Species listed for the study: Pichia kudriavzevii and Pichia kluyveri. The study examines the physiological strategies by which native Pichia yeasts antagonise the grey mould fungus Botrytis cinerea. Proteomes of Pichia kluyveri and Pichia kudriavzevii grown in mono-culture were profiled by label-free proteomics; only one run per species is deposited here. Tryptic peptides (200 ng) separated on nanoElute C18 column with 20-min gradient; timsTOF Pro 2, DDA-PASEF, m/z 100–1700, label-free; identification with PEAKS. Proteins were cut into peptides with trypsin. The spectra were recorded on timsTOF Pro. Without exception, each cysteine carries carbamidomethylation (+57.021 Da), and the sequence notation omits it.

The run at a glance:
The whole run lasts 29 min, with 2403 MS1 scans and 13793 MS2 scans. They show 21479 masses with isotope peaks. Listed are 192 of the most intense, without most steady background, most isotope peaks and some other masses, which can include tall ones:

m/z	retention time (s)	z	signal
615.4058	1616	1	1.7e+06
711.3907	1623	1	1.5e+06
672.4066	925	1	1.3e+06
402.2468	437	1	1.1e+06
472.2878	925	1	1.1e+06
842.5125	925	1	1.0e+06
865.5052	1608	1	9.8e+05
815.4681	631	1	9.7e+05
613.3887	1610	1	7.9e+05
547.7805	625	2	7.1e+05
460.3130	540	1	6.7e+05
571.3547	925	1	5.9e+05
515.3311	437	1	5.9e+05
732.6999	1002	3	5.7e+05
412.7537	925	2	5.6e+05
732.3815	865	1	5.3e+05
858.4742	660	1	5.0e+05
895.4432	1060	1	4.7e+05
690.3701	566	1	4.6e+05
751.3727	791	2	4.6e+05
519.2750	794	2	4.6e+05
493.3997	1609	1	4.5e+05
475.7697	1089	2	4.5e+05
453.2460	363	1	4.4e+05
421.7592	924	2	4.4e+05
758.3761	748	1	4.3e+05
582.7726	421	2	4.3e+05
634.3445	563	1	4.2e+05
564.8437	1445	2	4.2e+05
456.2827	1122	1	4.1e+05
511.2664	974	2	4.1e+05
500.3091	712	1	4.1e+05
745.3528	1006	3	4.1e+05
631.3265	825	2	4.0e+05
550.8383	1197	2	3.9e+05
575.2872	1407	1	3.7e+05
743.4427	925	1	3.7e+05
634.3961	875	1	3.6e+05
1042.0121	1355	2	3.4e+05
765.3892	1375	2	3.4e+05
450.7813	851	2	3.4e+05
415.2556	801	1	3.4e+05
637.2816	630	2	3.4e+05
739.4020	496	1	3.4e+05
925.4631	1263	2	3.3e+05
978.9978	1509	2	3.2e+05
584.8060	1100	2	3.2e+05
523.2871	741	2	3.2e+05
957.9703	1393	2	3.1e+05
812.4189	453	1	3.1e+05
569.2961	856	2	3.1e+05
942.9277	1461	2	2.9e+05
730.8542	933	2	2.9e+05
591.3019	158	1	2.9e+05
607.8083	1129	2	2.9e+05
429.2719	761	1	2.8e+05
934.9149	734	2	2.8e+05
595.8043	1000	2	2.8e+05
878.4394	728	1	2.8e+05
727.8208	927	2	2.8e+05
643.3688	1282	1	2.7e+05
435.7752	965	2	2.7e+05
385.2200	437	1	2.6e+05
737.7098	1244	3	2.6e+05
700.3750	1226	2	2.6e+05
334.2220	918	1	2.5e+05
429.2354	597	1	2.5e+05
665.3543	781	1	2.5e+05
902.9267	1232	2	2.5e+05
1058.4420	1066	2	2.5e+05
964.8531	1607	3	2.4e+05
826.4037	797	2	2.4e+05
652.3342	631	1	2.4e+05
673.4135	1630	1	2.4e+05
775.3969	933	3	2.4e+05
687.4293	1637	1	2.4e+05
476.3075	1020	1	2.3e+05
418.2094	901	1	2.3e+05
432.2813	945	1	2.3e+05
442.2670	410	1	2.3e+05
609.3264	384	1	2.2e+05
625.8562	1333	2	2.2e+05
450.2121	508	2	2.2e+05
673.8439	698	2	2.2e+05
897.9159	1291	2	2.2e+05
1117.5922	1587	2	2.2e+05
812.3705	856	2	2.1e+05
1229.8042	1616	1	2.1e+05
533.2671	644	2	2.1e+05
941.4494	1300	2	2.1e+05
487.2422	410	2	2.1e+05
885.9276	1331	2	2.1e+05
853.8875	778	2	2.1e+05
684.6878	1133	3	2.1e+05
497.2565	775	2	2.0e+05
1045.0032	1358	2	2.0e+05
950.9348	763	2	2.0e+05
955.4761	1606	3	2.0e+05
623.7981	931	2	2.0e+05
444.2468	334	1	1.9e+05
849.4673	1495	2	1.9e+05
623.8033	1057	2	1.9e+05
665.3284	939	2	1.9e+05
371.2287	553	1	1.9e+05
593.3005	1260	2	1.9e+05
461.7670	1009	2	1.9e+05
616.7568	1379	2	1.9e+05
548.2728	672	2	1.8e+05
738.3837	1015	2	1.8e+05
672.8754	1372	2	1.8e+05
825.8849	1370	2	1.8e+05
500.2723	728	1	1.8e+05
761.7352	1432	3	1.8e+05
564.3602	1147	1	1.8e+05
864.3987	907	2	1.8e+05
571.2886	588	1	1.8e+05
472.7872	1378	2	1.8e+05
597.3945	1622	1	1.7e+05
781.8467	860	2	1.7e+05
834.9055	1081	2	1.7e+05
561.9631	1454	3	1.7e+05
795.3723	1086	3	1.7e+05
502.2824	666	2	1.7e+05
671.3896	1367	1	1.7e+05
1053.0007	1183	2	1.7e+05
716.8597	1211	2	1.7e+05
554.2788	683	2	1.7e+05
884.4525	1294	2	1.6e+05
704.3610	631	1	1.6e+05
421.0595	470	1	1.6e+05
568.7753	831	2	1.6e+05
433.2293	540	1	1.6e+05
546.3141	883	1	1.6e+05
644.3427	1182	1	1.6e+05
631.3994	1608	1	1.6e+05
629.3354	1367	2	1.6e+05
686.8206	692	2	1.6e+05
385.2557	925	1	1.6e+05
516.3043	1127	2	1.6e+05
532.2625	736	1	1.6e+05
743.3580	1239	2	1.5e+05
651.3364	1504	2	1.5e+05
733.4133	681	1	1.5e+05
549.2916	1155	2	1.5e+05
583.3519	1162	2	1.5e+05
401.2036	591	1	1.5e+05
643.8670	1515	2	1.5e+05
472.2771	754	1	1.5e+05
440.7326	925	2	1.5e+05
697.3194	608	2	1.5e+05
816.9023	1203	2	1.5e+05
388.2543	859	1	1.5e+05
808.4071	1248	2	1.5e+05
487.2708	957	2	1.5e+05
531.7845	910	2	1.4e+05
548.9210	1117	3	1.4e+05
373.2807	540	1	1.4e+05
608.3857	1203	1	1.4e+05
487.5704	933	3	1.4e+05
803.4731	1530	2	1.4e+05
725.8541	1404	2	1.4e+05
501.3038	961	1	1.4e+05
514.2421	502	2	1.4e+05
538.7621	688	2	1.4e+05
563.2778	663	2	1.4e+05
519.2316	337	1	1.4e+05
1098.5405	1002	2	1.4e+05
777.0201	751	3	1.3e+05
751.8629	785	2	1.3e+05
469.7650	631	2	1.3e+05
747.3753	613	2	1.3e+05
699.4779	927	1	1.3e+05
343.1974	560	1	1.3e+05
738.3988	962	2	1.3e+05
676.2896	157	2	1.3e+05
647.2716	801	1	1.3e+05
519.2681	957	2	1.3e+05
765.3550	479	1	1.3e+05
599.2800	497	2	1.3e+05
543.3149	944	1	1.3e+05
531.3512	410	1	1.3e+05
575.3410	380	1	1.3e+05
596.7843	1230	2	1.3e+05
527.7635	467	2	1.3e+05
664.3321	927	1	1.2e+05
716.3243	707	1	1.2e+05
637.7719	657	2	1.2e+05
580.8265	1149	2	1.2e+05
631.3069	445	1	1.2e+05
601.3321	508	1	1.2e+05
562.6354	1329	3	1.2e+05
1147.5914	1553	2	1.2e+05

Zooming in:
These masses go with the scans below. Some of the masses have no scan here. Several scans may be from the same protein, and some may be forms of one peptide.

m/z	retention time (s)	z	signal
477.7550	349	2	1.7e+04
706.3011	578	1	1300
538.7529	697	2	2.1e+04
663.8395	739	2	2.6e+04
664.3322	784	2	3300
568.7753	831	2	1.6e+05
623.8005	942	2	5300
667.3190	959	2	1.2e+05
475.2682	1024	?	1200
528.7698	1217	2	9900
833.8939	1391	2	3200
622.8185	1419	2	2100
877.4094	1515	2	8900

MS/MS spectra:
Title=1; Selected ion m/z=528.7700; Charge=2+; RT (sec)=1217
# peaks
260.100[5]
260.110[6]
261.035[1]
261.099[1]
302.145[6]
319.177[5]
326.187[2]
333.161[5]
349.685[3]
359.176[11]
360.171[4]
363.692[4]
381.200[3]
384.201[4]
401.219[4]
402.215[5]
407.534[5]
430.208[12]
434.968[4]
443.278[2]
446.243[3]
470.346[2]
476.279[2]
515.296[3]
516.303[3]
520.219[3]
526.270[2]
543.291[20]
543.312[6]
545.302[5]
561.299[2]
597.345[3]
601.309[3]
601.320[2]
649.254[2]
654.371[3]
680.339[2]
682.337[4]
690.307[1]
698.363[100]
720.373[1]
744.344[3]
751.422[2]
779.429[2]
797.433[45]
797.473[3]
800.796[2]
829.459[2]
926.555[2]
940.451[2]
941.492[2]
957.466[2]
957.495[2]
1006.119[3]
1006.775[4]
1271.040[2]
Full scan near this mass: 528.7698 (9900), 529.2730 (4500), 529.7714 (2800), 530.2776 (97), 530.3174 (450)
Top hit: VCVPGFQIH (prob. 0.95)
Assignments: b2 (260.110); y6(2+) (349.685); b3 (359.176); internal VPGF (401.219); internal PGFQ (430.208); internal GFQI (446.243); internal PGFQI (543.291); y5 (601.309); y6 (698.363); y7 (797.433); y8 (957.466)

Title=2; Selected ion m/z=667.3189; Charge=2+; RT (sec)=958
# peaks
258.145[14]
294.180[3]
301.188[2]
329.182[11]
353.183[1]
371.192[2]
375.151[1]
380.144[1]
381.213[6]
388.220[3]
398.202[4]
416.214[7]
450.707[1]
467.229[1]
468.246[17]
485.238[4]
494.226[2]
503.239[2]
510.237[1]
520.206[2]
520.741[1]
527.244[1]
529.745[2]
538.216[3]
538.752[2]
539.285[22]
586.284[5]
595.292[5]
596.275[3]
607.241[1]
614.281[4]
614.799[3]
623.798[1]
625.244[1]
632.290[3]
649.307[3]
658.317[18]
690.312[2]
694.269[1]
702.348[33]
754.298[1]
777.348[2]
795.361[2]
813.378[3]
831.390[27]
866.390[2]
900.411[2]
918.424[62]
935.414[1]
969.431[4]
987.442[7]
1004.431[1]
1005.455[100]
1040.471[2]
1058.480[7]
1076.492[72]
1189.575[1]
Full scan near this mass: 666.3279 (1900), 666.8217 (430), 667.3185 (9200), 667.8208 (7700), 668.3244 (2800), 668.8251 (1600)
Top hit: SGLASSEYASSFK (prob. 0.99)
Assignments: b3 (258.145); y2 (294.180); a4 (301.188); b4 (329.182); internal ASSE (375.151); internal SEY (380.144); y3 (381.213); a5 (388.220); b5-18 (398.202); b5 (416.214); y8-18(2+) (450.707); y4 (468.246); b6-18 (485.238); y9-18(2+) (494.226); y10-18(2+) (529.745); y10(2+) (538.752); y5 (539.285); y11-18(2+) (586.284); y11(2+) (595.292); b7-18 (614.281); y12-18(2+) (614.799); y12(2+) (623.798); b7 (632.290); precursor-18(2+) (658.317); y6 (702.348); b8-18 (777.348); b8 (795.361); y7-18 (813.378); y7 (831.390); b9 (866.390); y8-18 (900.411); y8 (918.424); b10-18 (935.414); y9-18 (987.442); y9 (1005.455); y10-18 (1058.480); y10 (1076.492); y11 (1189.575)

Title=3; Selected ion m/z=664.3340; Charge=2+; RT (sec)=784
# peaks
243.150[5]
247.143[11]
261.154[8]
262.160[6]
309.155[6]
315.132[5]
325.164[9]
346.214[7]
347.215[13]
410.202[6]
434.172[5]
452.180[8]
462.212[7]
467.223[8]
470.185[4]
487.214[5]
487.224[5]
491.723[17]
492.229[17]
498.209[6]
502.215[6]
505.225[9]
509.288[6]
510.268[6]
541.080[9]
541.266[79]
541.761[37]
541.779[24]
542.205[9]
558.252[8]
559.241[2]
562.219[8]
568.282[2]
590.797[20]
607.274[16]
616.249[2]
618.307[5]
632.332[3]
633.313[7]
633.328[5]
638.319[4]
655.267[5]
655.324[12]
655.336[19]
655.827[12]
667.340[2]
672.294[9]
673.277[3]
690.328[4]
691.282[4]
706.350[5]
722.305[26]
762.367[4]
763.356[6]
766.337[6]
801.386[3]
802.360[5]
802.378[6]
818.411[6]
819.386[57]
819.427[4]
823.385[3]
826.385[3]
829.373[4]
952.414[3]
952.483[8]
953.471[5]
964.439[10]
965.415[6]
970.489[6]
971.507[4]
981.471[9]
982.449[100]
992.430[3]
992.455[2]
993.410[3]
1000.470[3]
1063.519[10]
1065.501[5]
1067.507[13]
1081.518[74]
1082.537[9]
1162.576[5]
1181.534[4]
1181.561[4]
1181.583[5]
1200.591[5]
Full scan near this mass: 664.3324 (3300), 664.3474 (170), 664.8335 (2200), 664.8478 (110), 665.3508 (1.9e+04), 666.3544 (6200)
Top hit: FVVYGEKEN[+0.9840]NK (prob. 0.98)
Assignments: b2 (247.143); y2 (261.154); b3 (346.214); y7(2+) (410.202); y4-18 (487.214); y8(2+) (491.723); y8(2+) iso1 (492.229); internal EKEN[+0.9840] (502.215); y4 (505.225); y9(2+) (541.266); y10(2+) (590.797); y5 (633.313); precursor-18(2+) (655.324); precursor-17(2+) (655.827); y6 (762.367); y7-18 (801.386); y7-17 (802.360); y7 (819.386); b8 (952.483); y8-18 (964.439); y8-17 (965.415); y8 (982.449); y9-18 (1063.519); b9 (1067.507); y9 (1081.518); y10-18 (1162.576); b10 (1181.534)

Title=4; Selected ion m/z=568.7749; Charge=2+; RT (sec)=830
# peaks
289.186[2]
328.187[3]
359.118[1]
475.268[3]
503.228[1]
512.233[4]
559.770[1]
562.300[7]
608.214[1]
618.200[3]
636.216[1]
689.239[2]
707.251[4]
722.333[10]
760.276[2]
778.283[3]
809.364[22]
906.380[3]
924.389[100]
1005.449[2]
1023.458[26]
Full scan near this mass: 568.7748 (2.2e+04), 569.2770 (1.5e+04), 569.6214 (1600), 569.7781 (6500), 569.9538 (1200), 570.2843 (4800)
Top hit: IVDSCSWAAK (prob. 0.99)
Assignments: y3 (289.186); b3 (328.187); y4 (475.268); y9-18(2+) (503.228); y9(2+) (512.233); precursor-18(2+) (559.770); y5 (562.300); y6 (722.333); y7 (809.364); y8-18 (906.380); y8 (924.389); y9-18 (1005.449); y9 (1023.458)

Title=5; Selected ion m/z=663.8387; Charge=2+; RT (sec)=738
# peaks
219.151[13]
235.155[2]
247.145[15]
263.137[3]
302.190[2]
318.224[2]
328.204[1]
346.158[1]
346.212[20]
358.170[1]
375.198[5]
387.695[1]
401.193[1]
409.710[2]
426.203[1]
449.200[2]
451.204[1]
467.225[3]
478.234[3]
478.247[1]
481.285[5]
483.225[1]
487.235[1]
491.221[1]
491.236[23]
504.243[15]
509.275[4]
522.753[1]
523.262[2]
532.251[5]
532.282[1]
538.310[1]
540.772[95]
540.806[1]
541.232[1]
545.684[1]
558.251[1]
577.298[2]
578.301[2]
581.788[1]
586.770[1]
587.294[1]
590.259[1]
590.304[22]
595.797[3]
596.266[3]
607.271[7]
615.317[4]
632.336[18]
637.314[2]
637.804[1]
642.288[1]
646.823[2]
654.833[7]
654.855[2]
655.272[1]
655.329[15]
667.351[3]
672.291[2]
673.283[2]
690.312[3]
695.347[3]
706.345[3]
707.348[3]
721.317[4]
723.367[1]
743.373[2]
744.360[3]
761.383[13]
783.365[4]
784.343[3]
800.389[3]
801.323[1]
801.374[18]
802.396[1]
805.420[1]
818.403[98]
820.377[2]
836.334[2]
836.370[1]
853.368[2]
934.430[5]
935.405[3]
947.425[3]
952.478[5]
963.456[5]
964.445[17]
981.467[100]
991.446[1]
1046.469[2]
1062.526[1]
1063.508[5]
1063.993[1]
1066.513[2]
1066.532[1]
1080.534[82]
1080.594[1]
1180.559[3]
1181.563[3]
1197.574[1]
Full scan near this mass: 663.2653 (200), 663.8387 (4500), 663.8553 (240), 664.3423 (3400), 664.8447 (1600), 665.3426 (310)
Against scan 3, the neutral mass is about 0.99 Da lighter. Recurring here: scan 3's b2, b3 and b8. Moved by the same mass: scan 3's b9 to 1066.513, b10 to 1180.559, y4 to 504.243, y5 to 632.336, y6 to 761.383.
Top hit: FVVYGEKENNK (prob. 0.99)
Assignments: a2 (219.151); b2 (247.145); b3-18 (328.204); b3 (346.212); y3-17 (358.170); y3 (375.198); y7-17(2+) (401.193); y7(2+) (409.710); internal VYGE (449.200); internal YGEK (478.234); a4 (481.285); y8(2+) (491.236); y4 (504.243); b4 (509.275); y9-17(2+) (532.251); y9(2+) (540.772); b10-18(2+) (581.788); y10(2+) (590.304); y5-17 (615.317); y5 (632.336); precursor-18(2+) (654.833); precursor-17(2+) (655.329); a6 (667.351); b6 (695.347); y6-18 (743.373); y6-17 (744.360); y6 (761.383); y7-18 (800.389); y7-17 (801.374); b7-18 (805.420); y7 (818.403); b8 (952.478); y8-18 (963.456); y8-17 (964.445); y8 (981.467); y9-18 (1062.526); y9-17 (1063.508); b9 (1066.513); y9 (1080.534); b10 (1180.559); b10 iso1 (1181.563)

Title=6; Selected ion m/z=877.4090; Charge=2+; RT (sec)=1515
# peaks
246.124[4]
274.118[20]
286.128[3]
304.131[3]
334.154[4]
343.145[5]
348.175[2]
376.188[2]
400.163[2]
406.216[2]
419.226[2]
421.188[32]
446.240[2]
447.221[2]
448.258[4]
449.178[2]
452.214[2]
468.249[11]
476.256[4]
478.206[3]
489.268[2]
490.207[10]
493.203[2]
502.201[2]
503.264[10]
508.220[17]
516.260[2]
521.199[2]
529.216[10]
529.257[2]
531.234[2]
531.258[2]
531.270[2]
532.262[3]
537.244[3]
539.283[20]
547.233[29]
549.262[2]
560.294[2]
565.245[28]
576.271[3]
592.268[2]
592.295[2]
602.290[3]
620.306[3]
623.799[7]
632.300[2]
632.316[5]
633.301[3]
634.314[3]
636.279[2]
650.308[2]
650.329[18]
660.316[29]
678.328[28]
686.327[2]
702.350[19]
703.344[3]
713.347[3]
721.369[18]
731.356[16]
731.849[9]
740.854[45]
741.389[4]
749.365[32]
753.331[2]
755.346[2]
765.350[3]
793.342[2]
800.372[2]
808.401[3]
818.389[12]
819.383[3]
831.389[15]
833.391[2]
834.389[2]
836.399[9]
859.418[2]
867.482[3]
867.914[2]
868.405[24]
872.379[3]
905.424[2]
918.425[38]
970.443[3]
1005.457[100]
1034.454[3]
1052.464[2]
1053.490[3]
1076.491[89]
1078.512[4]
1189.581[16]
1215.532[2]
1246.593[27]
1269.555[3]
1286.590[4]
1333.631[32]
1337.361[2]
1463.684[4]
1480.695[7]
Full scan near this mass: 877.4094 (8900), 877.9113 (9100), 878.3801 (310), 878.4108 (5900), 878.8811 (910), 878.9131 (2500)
Relative to scan 2, the neutral mass is about 420.18 Da heavier. Shared peaks include that scan's y5, y6, y7, y8, y9, y10, y11 and y12(2+). Shifted by that mass: that scan's b3 to 678.328 (b6 here), b4 to 749.365 (b7 here), b5 to 836.399 (b8 here), b7 to 1052.464 (b10 here), b8 to 1215.532 (b11 here).
Top hit: SWFSGLASSEYASSFK (prob. 0.99)
Assignments: a2 (246.124); b2 (274.118); internal WF (334.154); b3 (421.188); y4 (468.249); b4-18 (490.207); b4 (508.220); a5 (537.244); y5 (539.283); b5-18 (547.233); b5 (565.245); y12(2+) (623.799); a6 (650.329); b6-18 (660.316); b6 (678.328); y6 (702.350); a7 (721.369); b7-18 (731.356); y14-18(2+) (731.849); y14(2+) (740.854); b7 (749.365); a8 (808.401); b8-18 (818.389); y7 (831.389); b8 (836.399); precursor-18(2+) (868.405); b9-18 (905.424); y8 (918.425); y9 (1005.457); b10-18 (1034.454); b10 (1052.464); y10 (1076.491); y11 (1189.581); b11 (1215.532); y12 (1246.593); b12 (1286.590); y13 (1333.631); y14-17 (1463.684); y14 (1480.695)

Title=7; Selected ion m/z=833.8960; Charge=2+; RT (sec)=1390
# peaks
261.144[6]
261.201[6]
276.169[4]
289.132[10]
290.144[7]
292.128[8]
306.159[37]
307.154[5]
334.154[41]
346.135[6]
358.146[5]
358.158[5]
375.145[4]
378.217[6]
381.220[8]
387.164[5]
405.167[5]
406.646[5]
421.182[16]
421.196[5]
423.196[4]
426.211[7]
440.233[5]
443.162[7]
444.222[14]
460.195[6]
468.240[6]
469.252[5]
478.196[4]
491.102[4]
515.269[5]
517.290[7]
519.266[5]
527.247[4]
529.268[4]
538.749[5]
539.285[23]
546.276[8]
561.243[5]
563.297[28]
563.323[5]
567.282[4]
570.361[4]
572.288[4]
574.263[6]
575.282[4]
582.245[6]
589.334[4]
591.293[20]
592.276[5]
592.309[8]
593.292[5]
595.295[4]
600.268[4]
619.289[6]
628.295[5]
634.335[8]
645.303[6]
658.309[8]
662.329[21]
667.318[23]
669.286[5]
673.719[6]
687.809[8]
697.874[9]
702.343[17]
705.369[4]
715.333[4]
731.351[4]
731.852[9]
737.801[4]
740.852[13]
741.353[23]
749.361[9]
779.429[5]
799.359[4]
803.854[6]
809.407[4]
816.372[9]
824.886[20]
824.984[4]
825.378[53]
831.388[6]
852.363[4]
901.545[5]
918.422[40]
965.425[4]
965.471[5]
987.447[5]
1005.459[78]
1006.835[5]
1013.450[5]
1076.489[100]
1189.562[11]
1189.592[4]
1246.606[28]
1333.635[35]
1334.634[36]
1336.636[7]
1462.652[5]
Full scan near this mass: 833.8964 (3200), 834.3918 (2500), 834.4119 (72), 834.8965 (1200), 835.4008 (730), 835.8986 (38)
Relative to scan 6, this peptide measures about 87.03 Da lighter. Recurring here: scan 6's y7, y8, y9, y10, y11, y12, y13 and y14(2+). Moved by the same mass: scan 6's b3 to 334.154 (b2 here), b6 to 591.293 (b5 here), b7 to 662.329 (b6 here), b8 to 749.361 (b7 here), b10 to 965.425 (b9 here).
Top hit: WFSGLASSEYASSFK (prob. 0.99)
Assignments: y2-18 (276.169); internal FSG (292.128); a2 (306.159); b2 (334.154); y3 (381.220); b3 (421.182); b4-18 (460.195); y4 (468.240); y10(2+) (538.749); y5 (539.285); a5 (563.297); b5 (591.293); y11(2+) (595.295); a6 (634.335); y13-18(2+) (658.309); b6 (662.329); y13(2+) (667.318); y6 (702.343); b7-18 (731.351); y14-18(2+) (731.852); y14(2+) (740.852); y14(2+) iso1 (741.353); b7 (749.361); precursor-18(2+) (824.886); precursor-17(2+) (825.378); y7 (831.388); y8 (918.422); b9 (965.425); y9-18 (987.447); y9 (1005.459); y10 (1076.489); y11 (1189.562); y12 (1246.606); y13 (1333.635); y13 iso1 (1334.634)

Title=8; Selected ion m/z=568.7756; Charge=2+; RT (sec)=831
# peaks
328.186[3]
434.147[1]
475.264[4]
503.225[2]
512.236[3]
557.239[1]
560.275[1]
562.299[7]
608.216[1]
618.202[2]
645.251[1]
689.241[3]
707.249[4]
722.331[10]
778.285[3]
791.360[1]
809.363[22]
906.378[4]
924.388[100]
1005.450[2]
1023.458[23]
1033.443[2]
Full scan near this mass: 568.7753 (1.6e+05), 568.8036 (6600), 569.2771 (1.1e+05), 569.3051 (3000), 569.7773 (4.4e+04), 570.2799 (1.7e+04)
The same precursor as scan 4 and at about the same time. Recurring here: that scan's b3, y4, y5, y6, y7, y8, y9 and y9(2+).
Top hit: IVDSCSWAAK (prob. 0.99)
Assignments: b3 (328.186); internal CSW (434.147); y4 (475.264); y9-18(2+) (503.225); y9(2+) (512.236); b5-18 (557.239); y5 (562.299); y6 (722.331); y7-18 (791.360); y7 (809.363); y8-18 (906.378); y8 (924.388); y9-18 (1005.450); y9 (1023.458)

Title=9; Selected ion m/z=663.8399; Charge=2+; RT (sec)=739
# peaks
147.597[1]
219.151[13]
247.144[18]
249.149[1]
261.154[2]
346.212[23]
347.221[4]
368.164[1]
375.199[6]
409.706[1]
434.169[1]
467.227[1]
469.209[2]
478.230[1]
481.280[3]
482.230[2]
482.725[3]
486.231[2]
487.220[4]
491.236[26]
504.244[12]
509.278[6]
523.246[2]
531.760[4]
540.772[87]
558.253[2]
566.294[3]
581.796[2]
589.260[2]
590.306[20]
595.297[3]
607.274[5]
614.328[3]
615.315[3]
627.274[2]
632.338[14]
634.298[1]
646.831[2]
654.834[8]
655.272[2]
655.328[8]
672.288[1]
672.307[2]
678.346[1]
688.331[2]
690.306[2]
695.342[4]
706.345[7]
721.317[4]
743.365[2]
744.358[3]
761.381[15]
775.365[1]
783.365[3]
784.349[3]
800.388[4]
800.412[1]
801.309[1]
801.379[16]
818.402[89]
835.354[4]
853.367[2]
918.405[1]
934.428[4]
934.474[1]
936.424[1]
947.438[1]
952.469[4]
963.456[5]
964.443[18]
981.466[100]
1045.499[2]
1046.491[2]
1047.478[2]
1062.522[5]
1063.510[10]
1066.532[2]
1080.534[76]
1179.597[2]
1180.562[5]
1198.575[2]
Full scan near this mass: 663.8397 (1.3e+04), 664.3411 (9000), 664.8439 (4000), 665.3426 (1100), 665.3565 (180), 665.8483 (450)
Same precursor as scan 5 and at about the same time. Shared peaks include scan 5's y6, y7, y7(2+), y8, y8(2+), y9, y9(2+) and y10(2+).
Top hit: FVVYGEKENNK (prob. 0.99)
Assignments: a2 (219.151); b2 (247.144); y2 (261.154); b3 (346.212); y3 (375.199); y7(2+) (409.706); internal YGEK (478.230); a4 (481.280); y8-18(2+) (482.230); y8-17(2+) (482.725); y4-18 (486.231); y4-17 (487.220); y8(2+) (491.236); y4 (504.244); b4 (509.278); y9-18(2+) (531.760); y9(2+) (540.772); b5 (566.294); y10-17(2+) (581.796); y10(2+) (590.306); y5-18 (614.328); y5-17 (615.315); y5 (632.338); precursor-18(2+) (654.834); precursor-17(2+) (655.328); b6 (695.342); y6-18 (743.365); y6-17 (744.358); y6 (761.381); y7-18 (800.388); y7-17 (801.379); y7 (818.402); b8-18 (934.474); b8 (952.469); y8-18 (963.456); y8-17 (964.443); y8 (981.466); y9-18 (1062.522); y9-17 (1063.510); b9 (1066.532); y9 (1080.534); y10 (1179.597); b10 (1180.562)

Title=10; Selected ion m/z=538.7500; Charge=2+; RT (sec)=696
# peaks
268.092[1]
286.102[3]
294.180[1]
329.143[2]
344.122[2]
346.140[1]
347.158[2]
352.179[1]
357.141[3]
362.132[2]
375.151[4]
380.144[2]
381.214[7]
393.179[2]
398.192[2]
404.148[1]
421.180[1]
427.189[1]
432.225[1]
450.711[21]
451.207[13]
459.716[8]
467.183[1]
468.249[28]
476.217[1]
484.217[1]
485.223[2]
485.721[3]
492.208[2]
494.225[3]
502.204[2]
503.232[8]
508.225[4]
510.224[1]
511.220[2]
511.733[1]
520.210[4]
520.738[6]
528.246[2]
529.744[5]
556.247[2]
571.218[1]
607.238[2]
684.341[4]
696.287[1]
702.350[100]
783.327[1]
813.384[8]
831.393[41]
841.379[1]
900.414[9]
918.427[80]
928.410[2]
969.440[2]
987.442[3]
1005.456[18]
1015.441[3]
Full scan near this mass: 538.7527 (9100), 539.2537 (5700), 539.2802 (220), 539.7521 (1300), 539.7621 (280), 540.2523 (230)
Against scan 2, the neutral mass is about 257.14 Da lighter. Recurring here: scan 2's y2, y3, y4, y6, y7, y8 and y9. Moved by the same mass: that scan's b7 to 375.151 (b4 here).
Top hit: ASSEYASSFK (prob. 0.99)
Assignments: y2 (294.180); a4 (347.158); b4-18 (357.141); b4 (375.151); internal SEY (380.144); y3 (381.214); internal ASSF (393.179); y8-18(2+) (450.711); y8-17(2+) (451.207); y8(2+) (459.716); internal SSEY (467.183); y4 (468.249); y9-18(2+) (494.225); y9(2+) (503.232); b5-18 (520.210); precursor-18(2+) (529.744); y6-18 (684.341); b7 (696.287); y6 (702.350); b8 (783.327); y7-18 (813.384); y7 (831.393); y8-18 (900.414); y8 (918.427); y9-18 (987.442); y9 (1005.456)

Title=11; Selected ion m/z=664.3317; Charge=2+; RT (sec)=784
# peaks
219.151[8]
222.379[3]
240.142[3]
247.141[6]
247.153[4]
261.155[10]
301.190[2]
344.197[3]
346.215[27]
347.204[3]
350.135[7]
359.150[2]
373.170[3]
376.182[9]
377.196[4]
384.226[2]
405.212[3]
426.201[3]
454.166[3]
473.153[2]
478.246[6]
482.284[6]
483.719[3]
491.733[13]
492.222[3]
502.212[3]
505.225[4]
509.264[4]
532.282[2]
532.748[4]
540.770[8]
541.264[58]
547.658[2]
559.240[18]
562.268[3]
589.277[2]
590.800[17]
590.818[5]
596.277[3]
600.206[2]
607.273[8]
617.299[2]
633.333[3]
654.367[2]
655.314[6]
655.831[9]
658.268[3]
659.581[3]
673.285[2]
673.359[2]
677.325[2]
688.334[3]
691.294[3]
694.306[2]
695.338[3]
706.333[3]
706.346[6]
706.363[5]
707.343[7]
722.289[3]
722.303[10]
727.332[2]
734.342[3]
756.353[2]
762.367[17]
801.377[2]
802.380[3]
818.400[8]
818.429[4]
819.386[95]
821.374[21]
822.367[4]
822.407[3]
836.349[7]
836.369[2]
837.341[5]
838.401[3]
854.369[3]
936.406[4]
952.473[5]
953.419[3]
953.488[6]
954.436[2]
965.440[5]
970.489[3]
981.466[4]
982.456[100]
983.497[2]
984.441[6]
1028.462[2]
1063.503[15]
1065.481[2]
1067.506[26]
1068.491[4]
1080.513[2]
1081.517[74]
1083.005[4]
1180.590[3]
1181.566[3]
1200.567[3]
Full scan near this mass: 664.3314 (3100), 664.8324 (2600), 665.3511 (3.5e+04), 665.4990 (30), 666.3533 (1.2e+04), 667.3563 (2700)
Same precursor as scan 3 and at about the same time. Shared peaks include scan 3's y4, y6, y7, y8, y8(2+), y9, y9(2+) and y10(2+).
Top hit: FVVYGEKEN[+0.9840]NK (prob. 0.98)
Assignments: a2 (219.151); b2 (247.141); y2 (261.155); b3 (346.215); internal YGE (350.135); y3-17 (359.150); y6-17(2+) (373.170); y3 (376.182); y8(2+) (491.733); y4 (505.225); y9-17(2+) (532.748); y9(2+) (541.264); y10(2+) (590.800); y5 (633.333); precursor-18(2+) (655.314); b6-18 (677.325); b6 (695.338); y6 (762.367); y7-18 (801.377); y7 (819.386); b8 (952.473); y8-17 (965.440); y8 (982.456); y9-18 (1063.503); b9 (1067.506); y9 (1081.517); y10 (1180.590); b10 (1181.566)

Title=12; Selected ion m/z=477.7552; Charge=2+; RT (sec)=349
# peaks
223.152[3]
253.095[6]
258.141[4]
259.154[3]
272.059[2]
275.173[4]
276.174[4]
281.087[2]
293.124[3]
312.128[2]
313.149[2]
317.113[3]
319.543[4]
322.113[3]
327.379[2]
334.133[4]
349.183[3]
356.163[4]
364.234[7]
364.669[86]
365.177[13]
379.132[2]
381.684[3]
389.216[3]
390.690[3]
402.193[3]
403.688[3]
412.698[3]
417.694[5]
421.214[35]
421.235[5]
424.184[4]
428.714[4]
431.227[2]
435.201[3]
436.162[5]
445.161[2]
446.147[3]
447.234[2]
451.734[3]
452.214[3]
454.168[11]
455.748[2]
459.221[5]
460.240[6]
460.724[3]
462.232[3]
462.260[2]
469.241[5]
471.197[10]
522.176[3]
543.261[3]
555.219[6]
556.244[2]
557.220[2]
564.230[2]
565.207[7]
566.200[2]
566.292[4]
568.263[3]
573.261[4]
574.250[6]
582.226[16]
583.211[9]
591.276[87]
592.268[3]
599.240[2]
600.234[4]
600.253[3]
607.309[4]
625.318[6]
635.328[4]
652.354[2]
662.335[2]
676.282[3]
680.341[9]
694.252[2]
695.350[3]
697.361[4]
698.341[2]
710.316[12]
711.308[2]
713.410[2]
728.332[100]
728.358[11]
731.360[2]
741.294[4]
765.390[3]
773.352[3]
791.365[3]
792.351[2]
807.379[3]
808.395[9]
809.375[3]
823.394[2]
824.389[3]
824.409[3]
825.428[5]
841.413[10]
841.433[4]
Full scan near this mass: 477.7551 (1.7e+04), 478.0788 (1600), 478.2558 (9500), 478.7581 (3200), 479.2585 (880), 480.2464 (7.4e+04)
Top hit: LLHDSNQK (prob. 0.99)
Assignments: internal HD (253.095); y2-17 (258.141); y2 (275.173); y6-17(2+) (356.163); b3 (364.234); y6(2+) (364.669); y3 (389.216); y7-17(2+) (412.698); y7(2+) (421.214); internal HDSN (454.168); y4-17 (459.221); precursor-17(2+) (469.241); b5 (566.292); y5-18 (573.261); y5-17 (574.250); y5 (591.276); b6-18 (662.335); b6 (680.341); y6-18 (710.316); y6-17 (711.308); y6 (728.332); b7-17 (791.365); b7 (808.395); y7-18 (823.394); y7-17 (824.389); y7 (841.413)

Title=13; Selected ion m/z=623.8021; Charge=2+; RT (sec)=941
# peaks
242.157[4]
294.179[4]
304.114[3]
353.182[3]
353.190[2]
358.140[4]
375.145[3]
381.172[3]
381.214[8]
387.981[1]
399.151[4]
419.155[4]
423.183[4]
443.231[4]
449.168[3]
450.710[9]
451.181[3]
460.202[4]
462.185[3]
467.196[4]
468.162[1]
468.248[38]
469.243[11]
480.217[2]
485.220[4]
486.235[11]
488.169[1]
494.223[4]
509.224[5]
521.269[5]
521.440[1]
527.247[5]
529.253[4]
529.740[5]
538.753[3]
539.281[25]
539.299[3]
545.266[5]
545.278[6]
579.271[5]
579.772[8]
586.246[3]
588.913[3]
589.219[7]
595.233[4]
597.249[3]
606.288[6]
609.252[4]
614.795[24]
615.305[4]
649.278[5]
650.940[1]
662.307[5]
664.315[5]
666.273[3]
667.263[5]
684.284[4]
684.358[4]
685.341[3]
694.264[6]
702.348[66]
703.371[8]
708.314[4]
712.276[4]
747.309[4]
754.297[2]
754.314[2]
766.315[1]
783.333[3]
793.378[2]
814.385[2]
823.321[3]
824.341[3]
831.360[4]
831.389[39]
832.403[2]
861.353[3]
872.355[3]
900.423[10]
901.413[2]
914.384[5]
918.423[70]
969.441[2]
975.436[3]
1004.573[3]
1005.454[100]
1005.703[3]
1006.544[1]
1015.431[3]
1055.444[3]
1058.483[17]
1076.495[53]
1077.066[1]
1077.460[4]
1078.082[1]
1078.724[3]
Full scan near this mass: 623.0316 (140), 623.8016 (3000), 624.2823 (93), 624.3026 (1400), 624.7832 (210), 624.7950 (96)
Relative to scan 2, this peptide measures about 87.03 Da lighter. The peaks in common include that scan's y4, y5, y6, y7, y8, y9, y10 and y10(2+). Shifted by that mass: scan 2's b7 to 545.266 (b6 here), b8 to 708.314 (b7 here).
Top hit: GLASSEYASSFK (prob. 0.99)
Assignments: y2 (294.179); internal SSE (304.114); y3 (381.214); y8-18(2+) (450.710); internal SEYA (451.181); y4 (468.248); y9-18(2+) (494.223); y5-18 (521.269); b6-18 (527.247); y10-18(2+) (529.740); y10(2+) (538.753); y5 (539.281); b6 (545.266); precursor-18(2+) (614.795); y6 (702.348); b7 (708.314); y7 (831.389); y8-18 (900.423); y8 (918.423); y9 (1005.454); y10-18 (1058.483); y10 (1076.495)

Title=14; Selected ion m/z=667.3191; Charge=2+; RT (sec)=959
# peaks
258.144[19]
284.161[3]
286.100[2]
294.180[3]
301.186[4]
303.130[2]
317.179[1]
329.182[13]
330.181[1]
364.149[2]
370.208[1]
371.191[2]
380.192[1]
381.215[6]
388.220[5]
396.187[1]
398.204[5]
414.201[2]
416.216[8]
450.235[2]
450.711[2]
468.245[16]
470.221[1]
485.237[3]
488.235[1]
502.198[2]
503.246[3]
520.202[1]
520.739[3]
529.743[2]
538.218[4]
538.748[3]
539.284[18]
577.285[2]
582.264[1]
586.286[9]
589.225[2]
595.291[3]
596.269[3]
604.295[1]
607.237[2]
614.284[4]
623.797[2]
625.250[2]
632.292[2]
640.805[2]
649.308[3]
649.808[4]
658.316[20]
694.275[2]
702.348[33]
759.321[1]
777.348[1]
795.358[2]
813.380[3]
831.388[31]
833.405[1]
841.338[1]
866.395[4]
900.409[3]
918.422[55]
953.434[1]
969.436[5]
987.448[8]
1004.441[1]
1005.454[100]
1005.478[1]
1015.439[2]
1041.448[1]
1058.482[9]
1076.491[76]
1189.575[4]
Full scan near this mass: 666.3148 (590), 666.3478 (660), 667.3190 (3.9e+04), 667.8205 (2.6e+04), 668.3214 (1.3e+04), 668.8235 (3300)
Same precursor as scan 2 and at about the same time. Recurring here: that scan's y7, y8, y9, y10, y10(2+), y11, y11(2+) and y12(2+).
Top hit: SGLASSEYASSFK (prob. 0.99)
Assignments: b3 (258.144); y2 (294.180); a4 (301.186); b4 (329.182); internal EYA (364.149); y3 (381.215); a5 (388.220); b5-18 (398.204); b5 (416.216); y4-18 (450.235); y8-18(2+) (450.711); y4 (468.245); b6-18 (485.237); b6 (503.246); y10-18(2+) (529.743); y10(2+) (538.748); y5 (539.284); y11-18(2+) (586.286); y11(2+) (595.291); a7 (604.295); b7-18 (614.284); y12(2+) (623.797); b7 (632.292); precursor-18(2+) (658.316); y6 (702.348); b8-18 (777.348); b8 (795.358); y7-18 (813.380); y7 (831.388); b9 (866.395); y8-18 (900.409); y8 (918.422); y9-18 (987.448); y9 (1005.454); y10-18 (1058.482); y10 (1076.491); y11 (1189.575)

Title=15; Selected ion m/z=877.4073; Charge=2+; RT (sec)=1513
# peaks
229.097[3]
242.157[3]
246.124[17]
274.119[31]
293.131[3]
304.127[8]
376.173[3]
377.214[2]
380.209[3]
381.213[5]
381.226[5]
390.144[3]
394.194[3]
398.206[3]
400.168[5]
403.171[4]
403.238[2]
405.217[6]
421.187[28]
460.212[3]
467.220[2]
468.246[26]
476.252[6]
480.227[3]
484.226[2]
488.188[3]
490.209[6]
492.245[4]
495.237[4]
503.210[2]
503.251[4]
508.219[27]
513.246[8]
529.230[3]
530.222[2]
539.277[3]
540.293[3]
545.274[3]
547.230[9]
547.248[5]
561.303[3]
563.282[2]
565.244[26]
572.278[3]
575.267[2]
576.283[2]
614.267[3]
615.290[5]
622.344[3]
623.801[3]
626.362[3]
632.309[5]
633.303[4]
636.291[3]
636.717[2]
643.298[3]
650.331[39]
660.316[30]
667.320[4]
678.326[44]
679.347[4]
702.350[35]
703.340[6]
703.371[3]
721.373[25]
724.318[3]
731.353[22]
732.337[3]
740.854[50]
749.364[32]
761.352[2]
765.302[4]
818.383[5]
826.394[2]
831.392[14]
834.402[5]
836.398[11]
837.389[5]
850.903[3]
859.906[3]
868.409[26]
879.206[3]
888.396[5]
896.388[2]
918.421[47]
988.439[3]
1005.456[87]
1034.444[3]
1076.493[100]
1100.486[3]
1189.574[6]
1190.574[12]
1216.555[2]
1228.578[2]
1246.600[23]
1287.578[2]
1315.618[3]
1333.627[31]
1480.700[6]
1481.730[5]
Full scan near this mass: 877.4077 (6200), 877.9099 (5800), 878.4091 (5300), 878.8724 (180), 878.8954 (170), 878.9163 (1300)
The same precursor as scan 6 and at about the same time. Shared peaks include scan 6's y9, y10, y11, y12, y12(2+), y13, y14 and y14(2+).
Top hit: SWFSGLASSEYASSFK (prob. 0.99)
Assignments: a2 (246.124); b2 (274.119); y3 (381.213); internal FSGL (405.217); b3 (421.187); y4 (468.246); a4 (480.227); b4-18 (490.209); b4 (508.219); y5 (539.277); b5-18 (547.230); b5 (565.244); y12-17(2+) (615.290); y12(2+) (623.801); a6 (650.331); b6-18 (660.316); y13(2+) (667.320); b6 (678.326); y6 (702.350); a7 (721.373); b7-18 (731.353); y14-17(2+) (732.337); y14(2+) (740.854); b7 (749.364); b8-18 (818.383); y7 (831.392); b8 (836.398); precursor-18(2+) (868.409); y8 (918.421); y9-17 (988.439); y9 (1005.456); y10 (1076.493); y11 (1189.574); y12-18 (1228.578); y12 (1246.600); y13-18 (1315.618); y13 (1333.627); y14 (1480.700)

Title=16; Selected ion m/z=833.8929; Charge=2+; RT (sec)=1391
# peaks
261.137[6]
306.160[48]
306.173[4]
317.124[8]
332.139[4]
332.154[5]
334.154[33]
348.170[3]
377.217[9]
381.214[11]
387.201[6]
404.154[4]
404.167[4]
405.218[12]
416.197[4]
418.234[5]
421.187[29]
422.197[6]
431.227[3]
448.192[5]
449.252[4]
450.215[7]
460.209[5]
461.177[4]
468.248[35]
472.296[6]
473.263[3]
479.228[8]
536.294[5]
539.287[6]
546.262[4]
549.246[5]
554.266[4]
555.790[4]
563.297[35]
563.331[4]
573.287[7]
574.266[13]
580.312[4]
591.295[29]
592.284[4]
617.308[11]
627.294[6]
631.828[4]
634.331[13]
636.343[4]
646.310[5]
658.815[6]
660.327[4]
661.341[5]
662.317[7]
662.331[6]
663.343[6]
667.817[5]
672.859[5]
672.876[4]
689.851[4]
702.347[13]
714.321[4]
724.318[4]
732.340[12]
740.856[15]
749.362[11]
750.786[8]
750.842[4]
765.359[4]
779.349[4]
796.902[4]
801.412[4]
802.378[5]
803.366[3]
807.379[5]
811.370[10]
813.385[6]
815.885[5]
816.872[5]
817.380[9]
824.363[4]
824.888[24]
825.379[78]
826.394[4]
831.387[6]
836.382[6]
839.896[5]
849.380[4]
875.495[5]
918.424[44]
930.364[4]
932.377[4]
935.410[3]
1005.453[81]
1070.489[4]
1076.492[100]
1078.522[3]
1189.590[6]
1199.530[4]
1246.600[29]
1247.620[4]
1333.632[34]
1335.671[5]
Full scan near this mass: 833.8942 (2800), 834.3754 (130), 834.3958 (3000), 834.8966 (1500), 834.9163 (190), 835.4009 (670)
Same precursor as scan 7 and at about the same time. The peaks in common include scan 7's y6, y7, y8, y9, y10, y12, y13 and y14(2+).
Top hit: WFSGLASSEYASSFK (prob. 0.99)
Assignments: a2 (306.160); b2 (334.154); y3 (381.214); y7(2+) (416.197); b3 (421.187); y4 (468.248); y5 (539.287); a5 (563.297); b5-18 (573.287); b5 (591.295); y13-17(2+) (658.815); b6 (662.331); y6 (702.347); y14-17(2+) (732.340); y14(2+) (740.856); b7 (749.362); y7-18 (813.385); precursor-18(2+) (824.888); precursor-17(2+) (825.379); y7 (831.387); b8 (836.382); y8 (918.424); y9 (1005.453); y10 (1076.492); y11 (1189.590); b11 (1199.530); y12 (1246.600); y13 (1333.632)

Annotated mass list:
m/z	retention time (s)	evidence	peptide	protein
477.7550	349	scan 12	LLHDSNQK	Flocculation protein FLO11 (A0A099NZM2)
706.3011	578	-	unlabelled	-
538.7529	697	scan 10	ASSEYASSFK	Flocculation protein FLO11 (A0A099NZM2)
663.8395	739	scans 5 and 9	FVVYGEKENNK	Flocculation protein FLO11 (A0A099NZM2)
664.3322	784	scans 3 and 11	FVVYGEKEN[+0.9840]NK	Flocculation protein FLO11 (A0A099NZM2)
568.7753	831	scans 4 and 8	IVDSCSWAAK	Flocculation protein FLO11 (A0A099NZM2)
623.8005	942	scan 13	GLASSEYASSFK	Flocculation protein FLO11 (A0A099NZM2)
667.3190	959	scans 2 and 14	SGLASSEYASSFK	Flocculation protein FLO11 (A0A099NZM2)
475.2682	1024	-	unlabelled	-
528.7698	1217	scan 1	VCVPGFQIH	Flocculation protein FLO11 (A0A099NZM2)
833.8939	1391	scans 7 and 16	WFSGLASSEYASSFK	Flocculation protein FLO11 (A0A099NZM2)
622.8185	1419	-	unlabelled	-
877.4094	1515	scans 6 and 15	SWFSGLASSEYASSFK	Flocculation protein FLO11 (A0A099NZM2)

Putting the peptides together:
- Scans 1, 2, 3, 4, 5, 6, 7, 8, 9, 10, 11, 12, 13, 14, 15 and 16: 9 peptides of Flocculation protein FLO11 (BOH78_3500, A0A099NZM2). These scans cover residues 117-124, 128-157 and 159-174 of its 343 residues.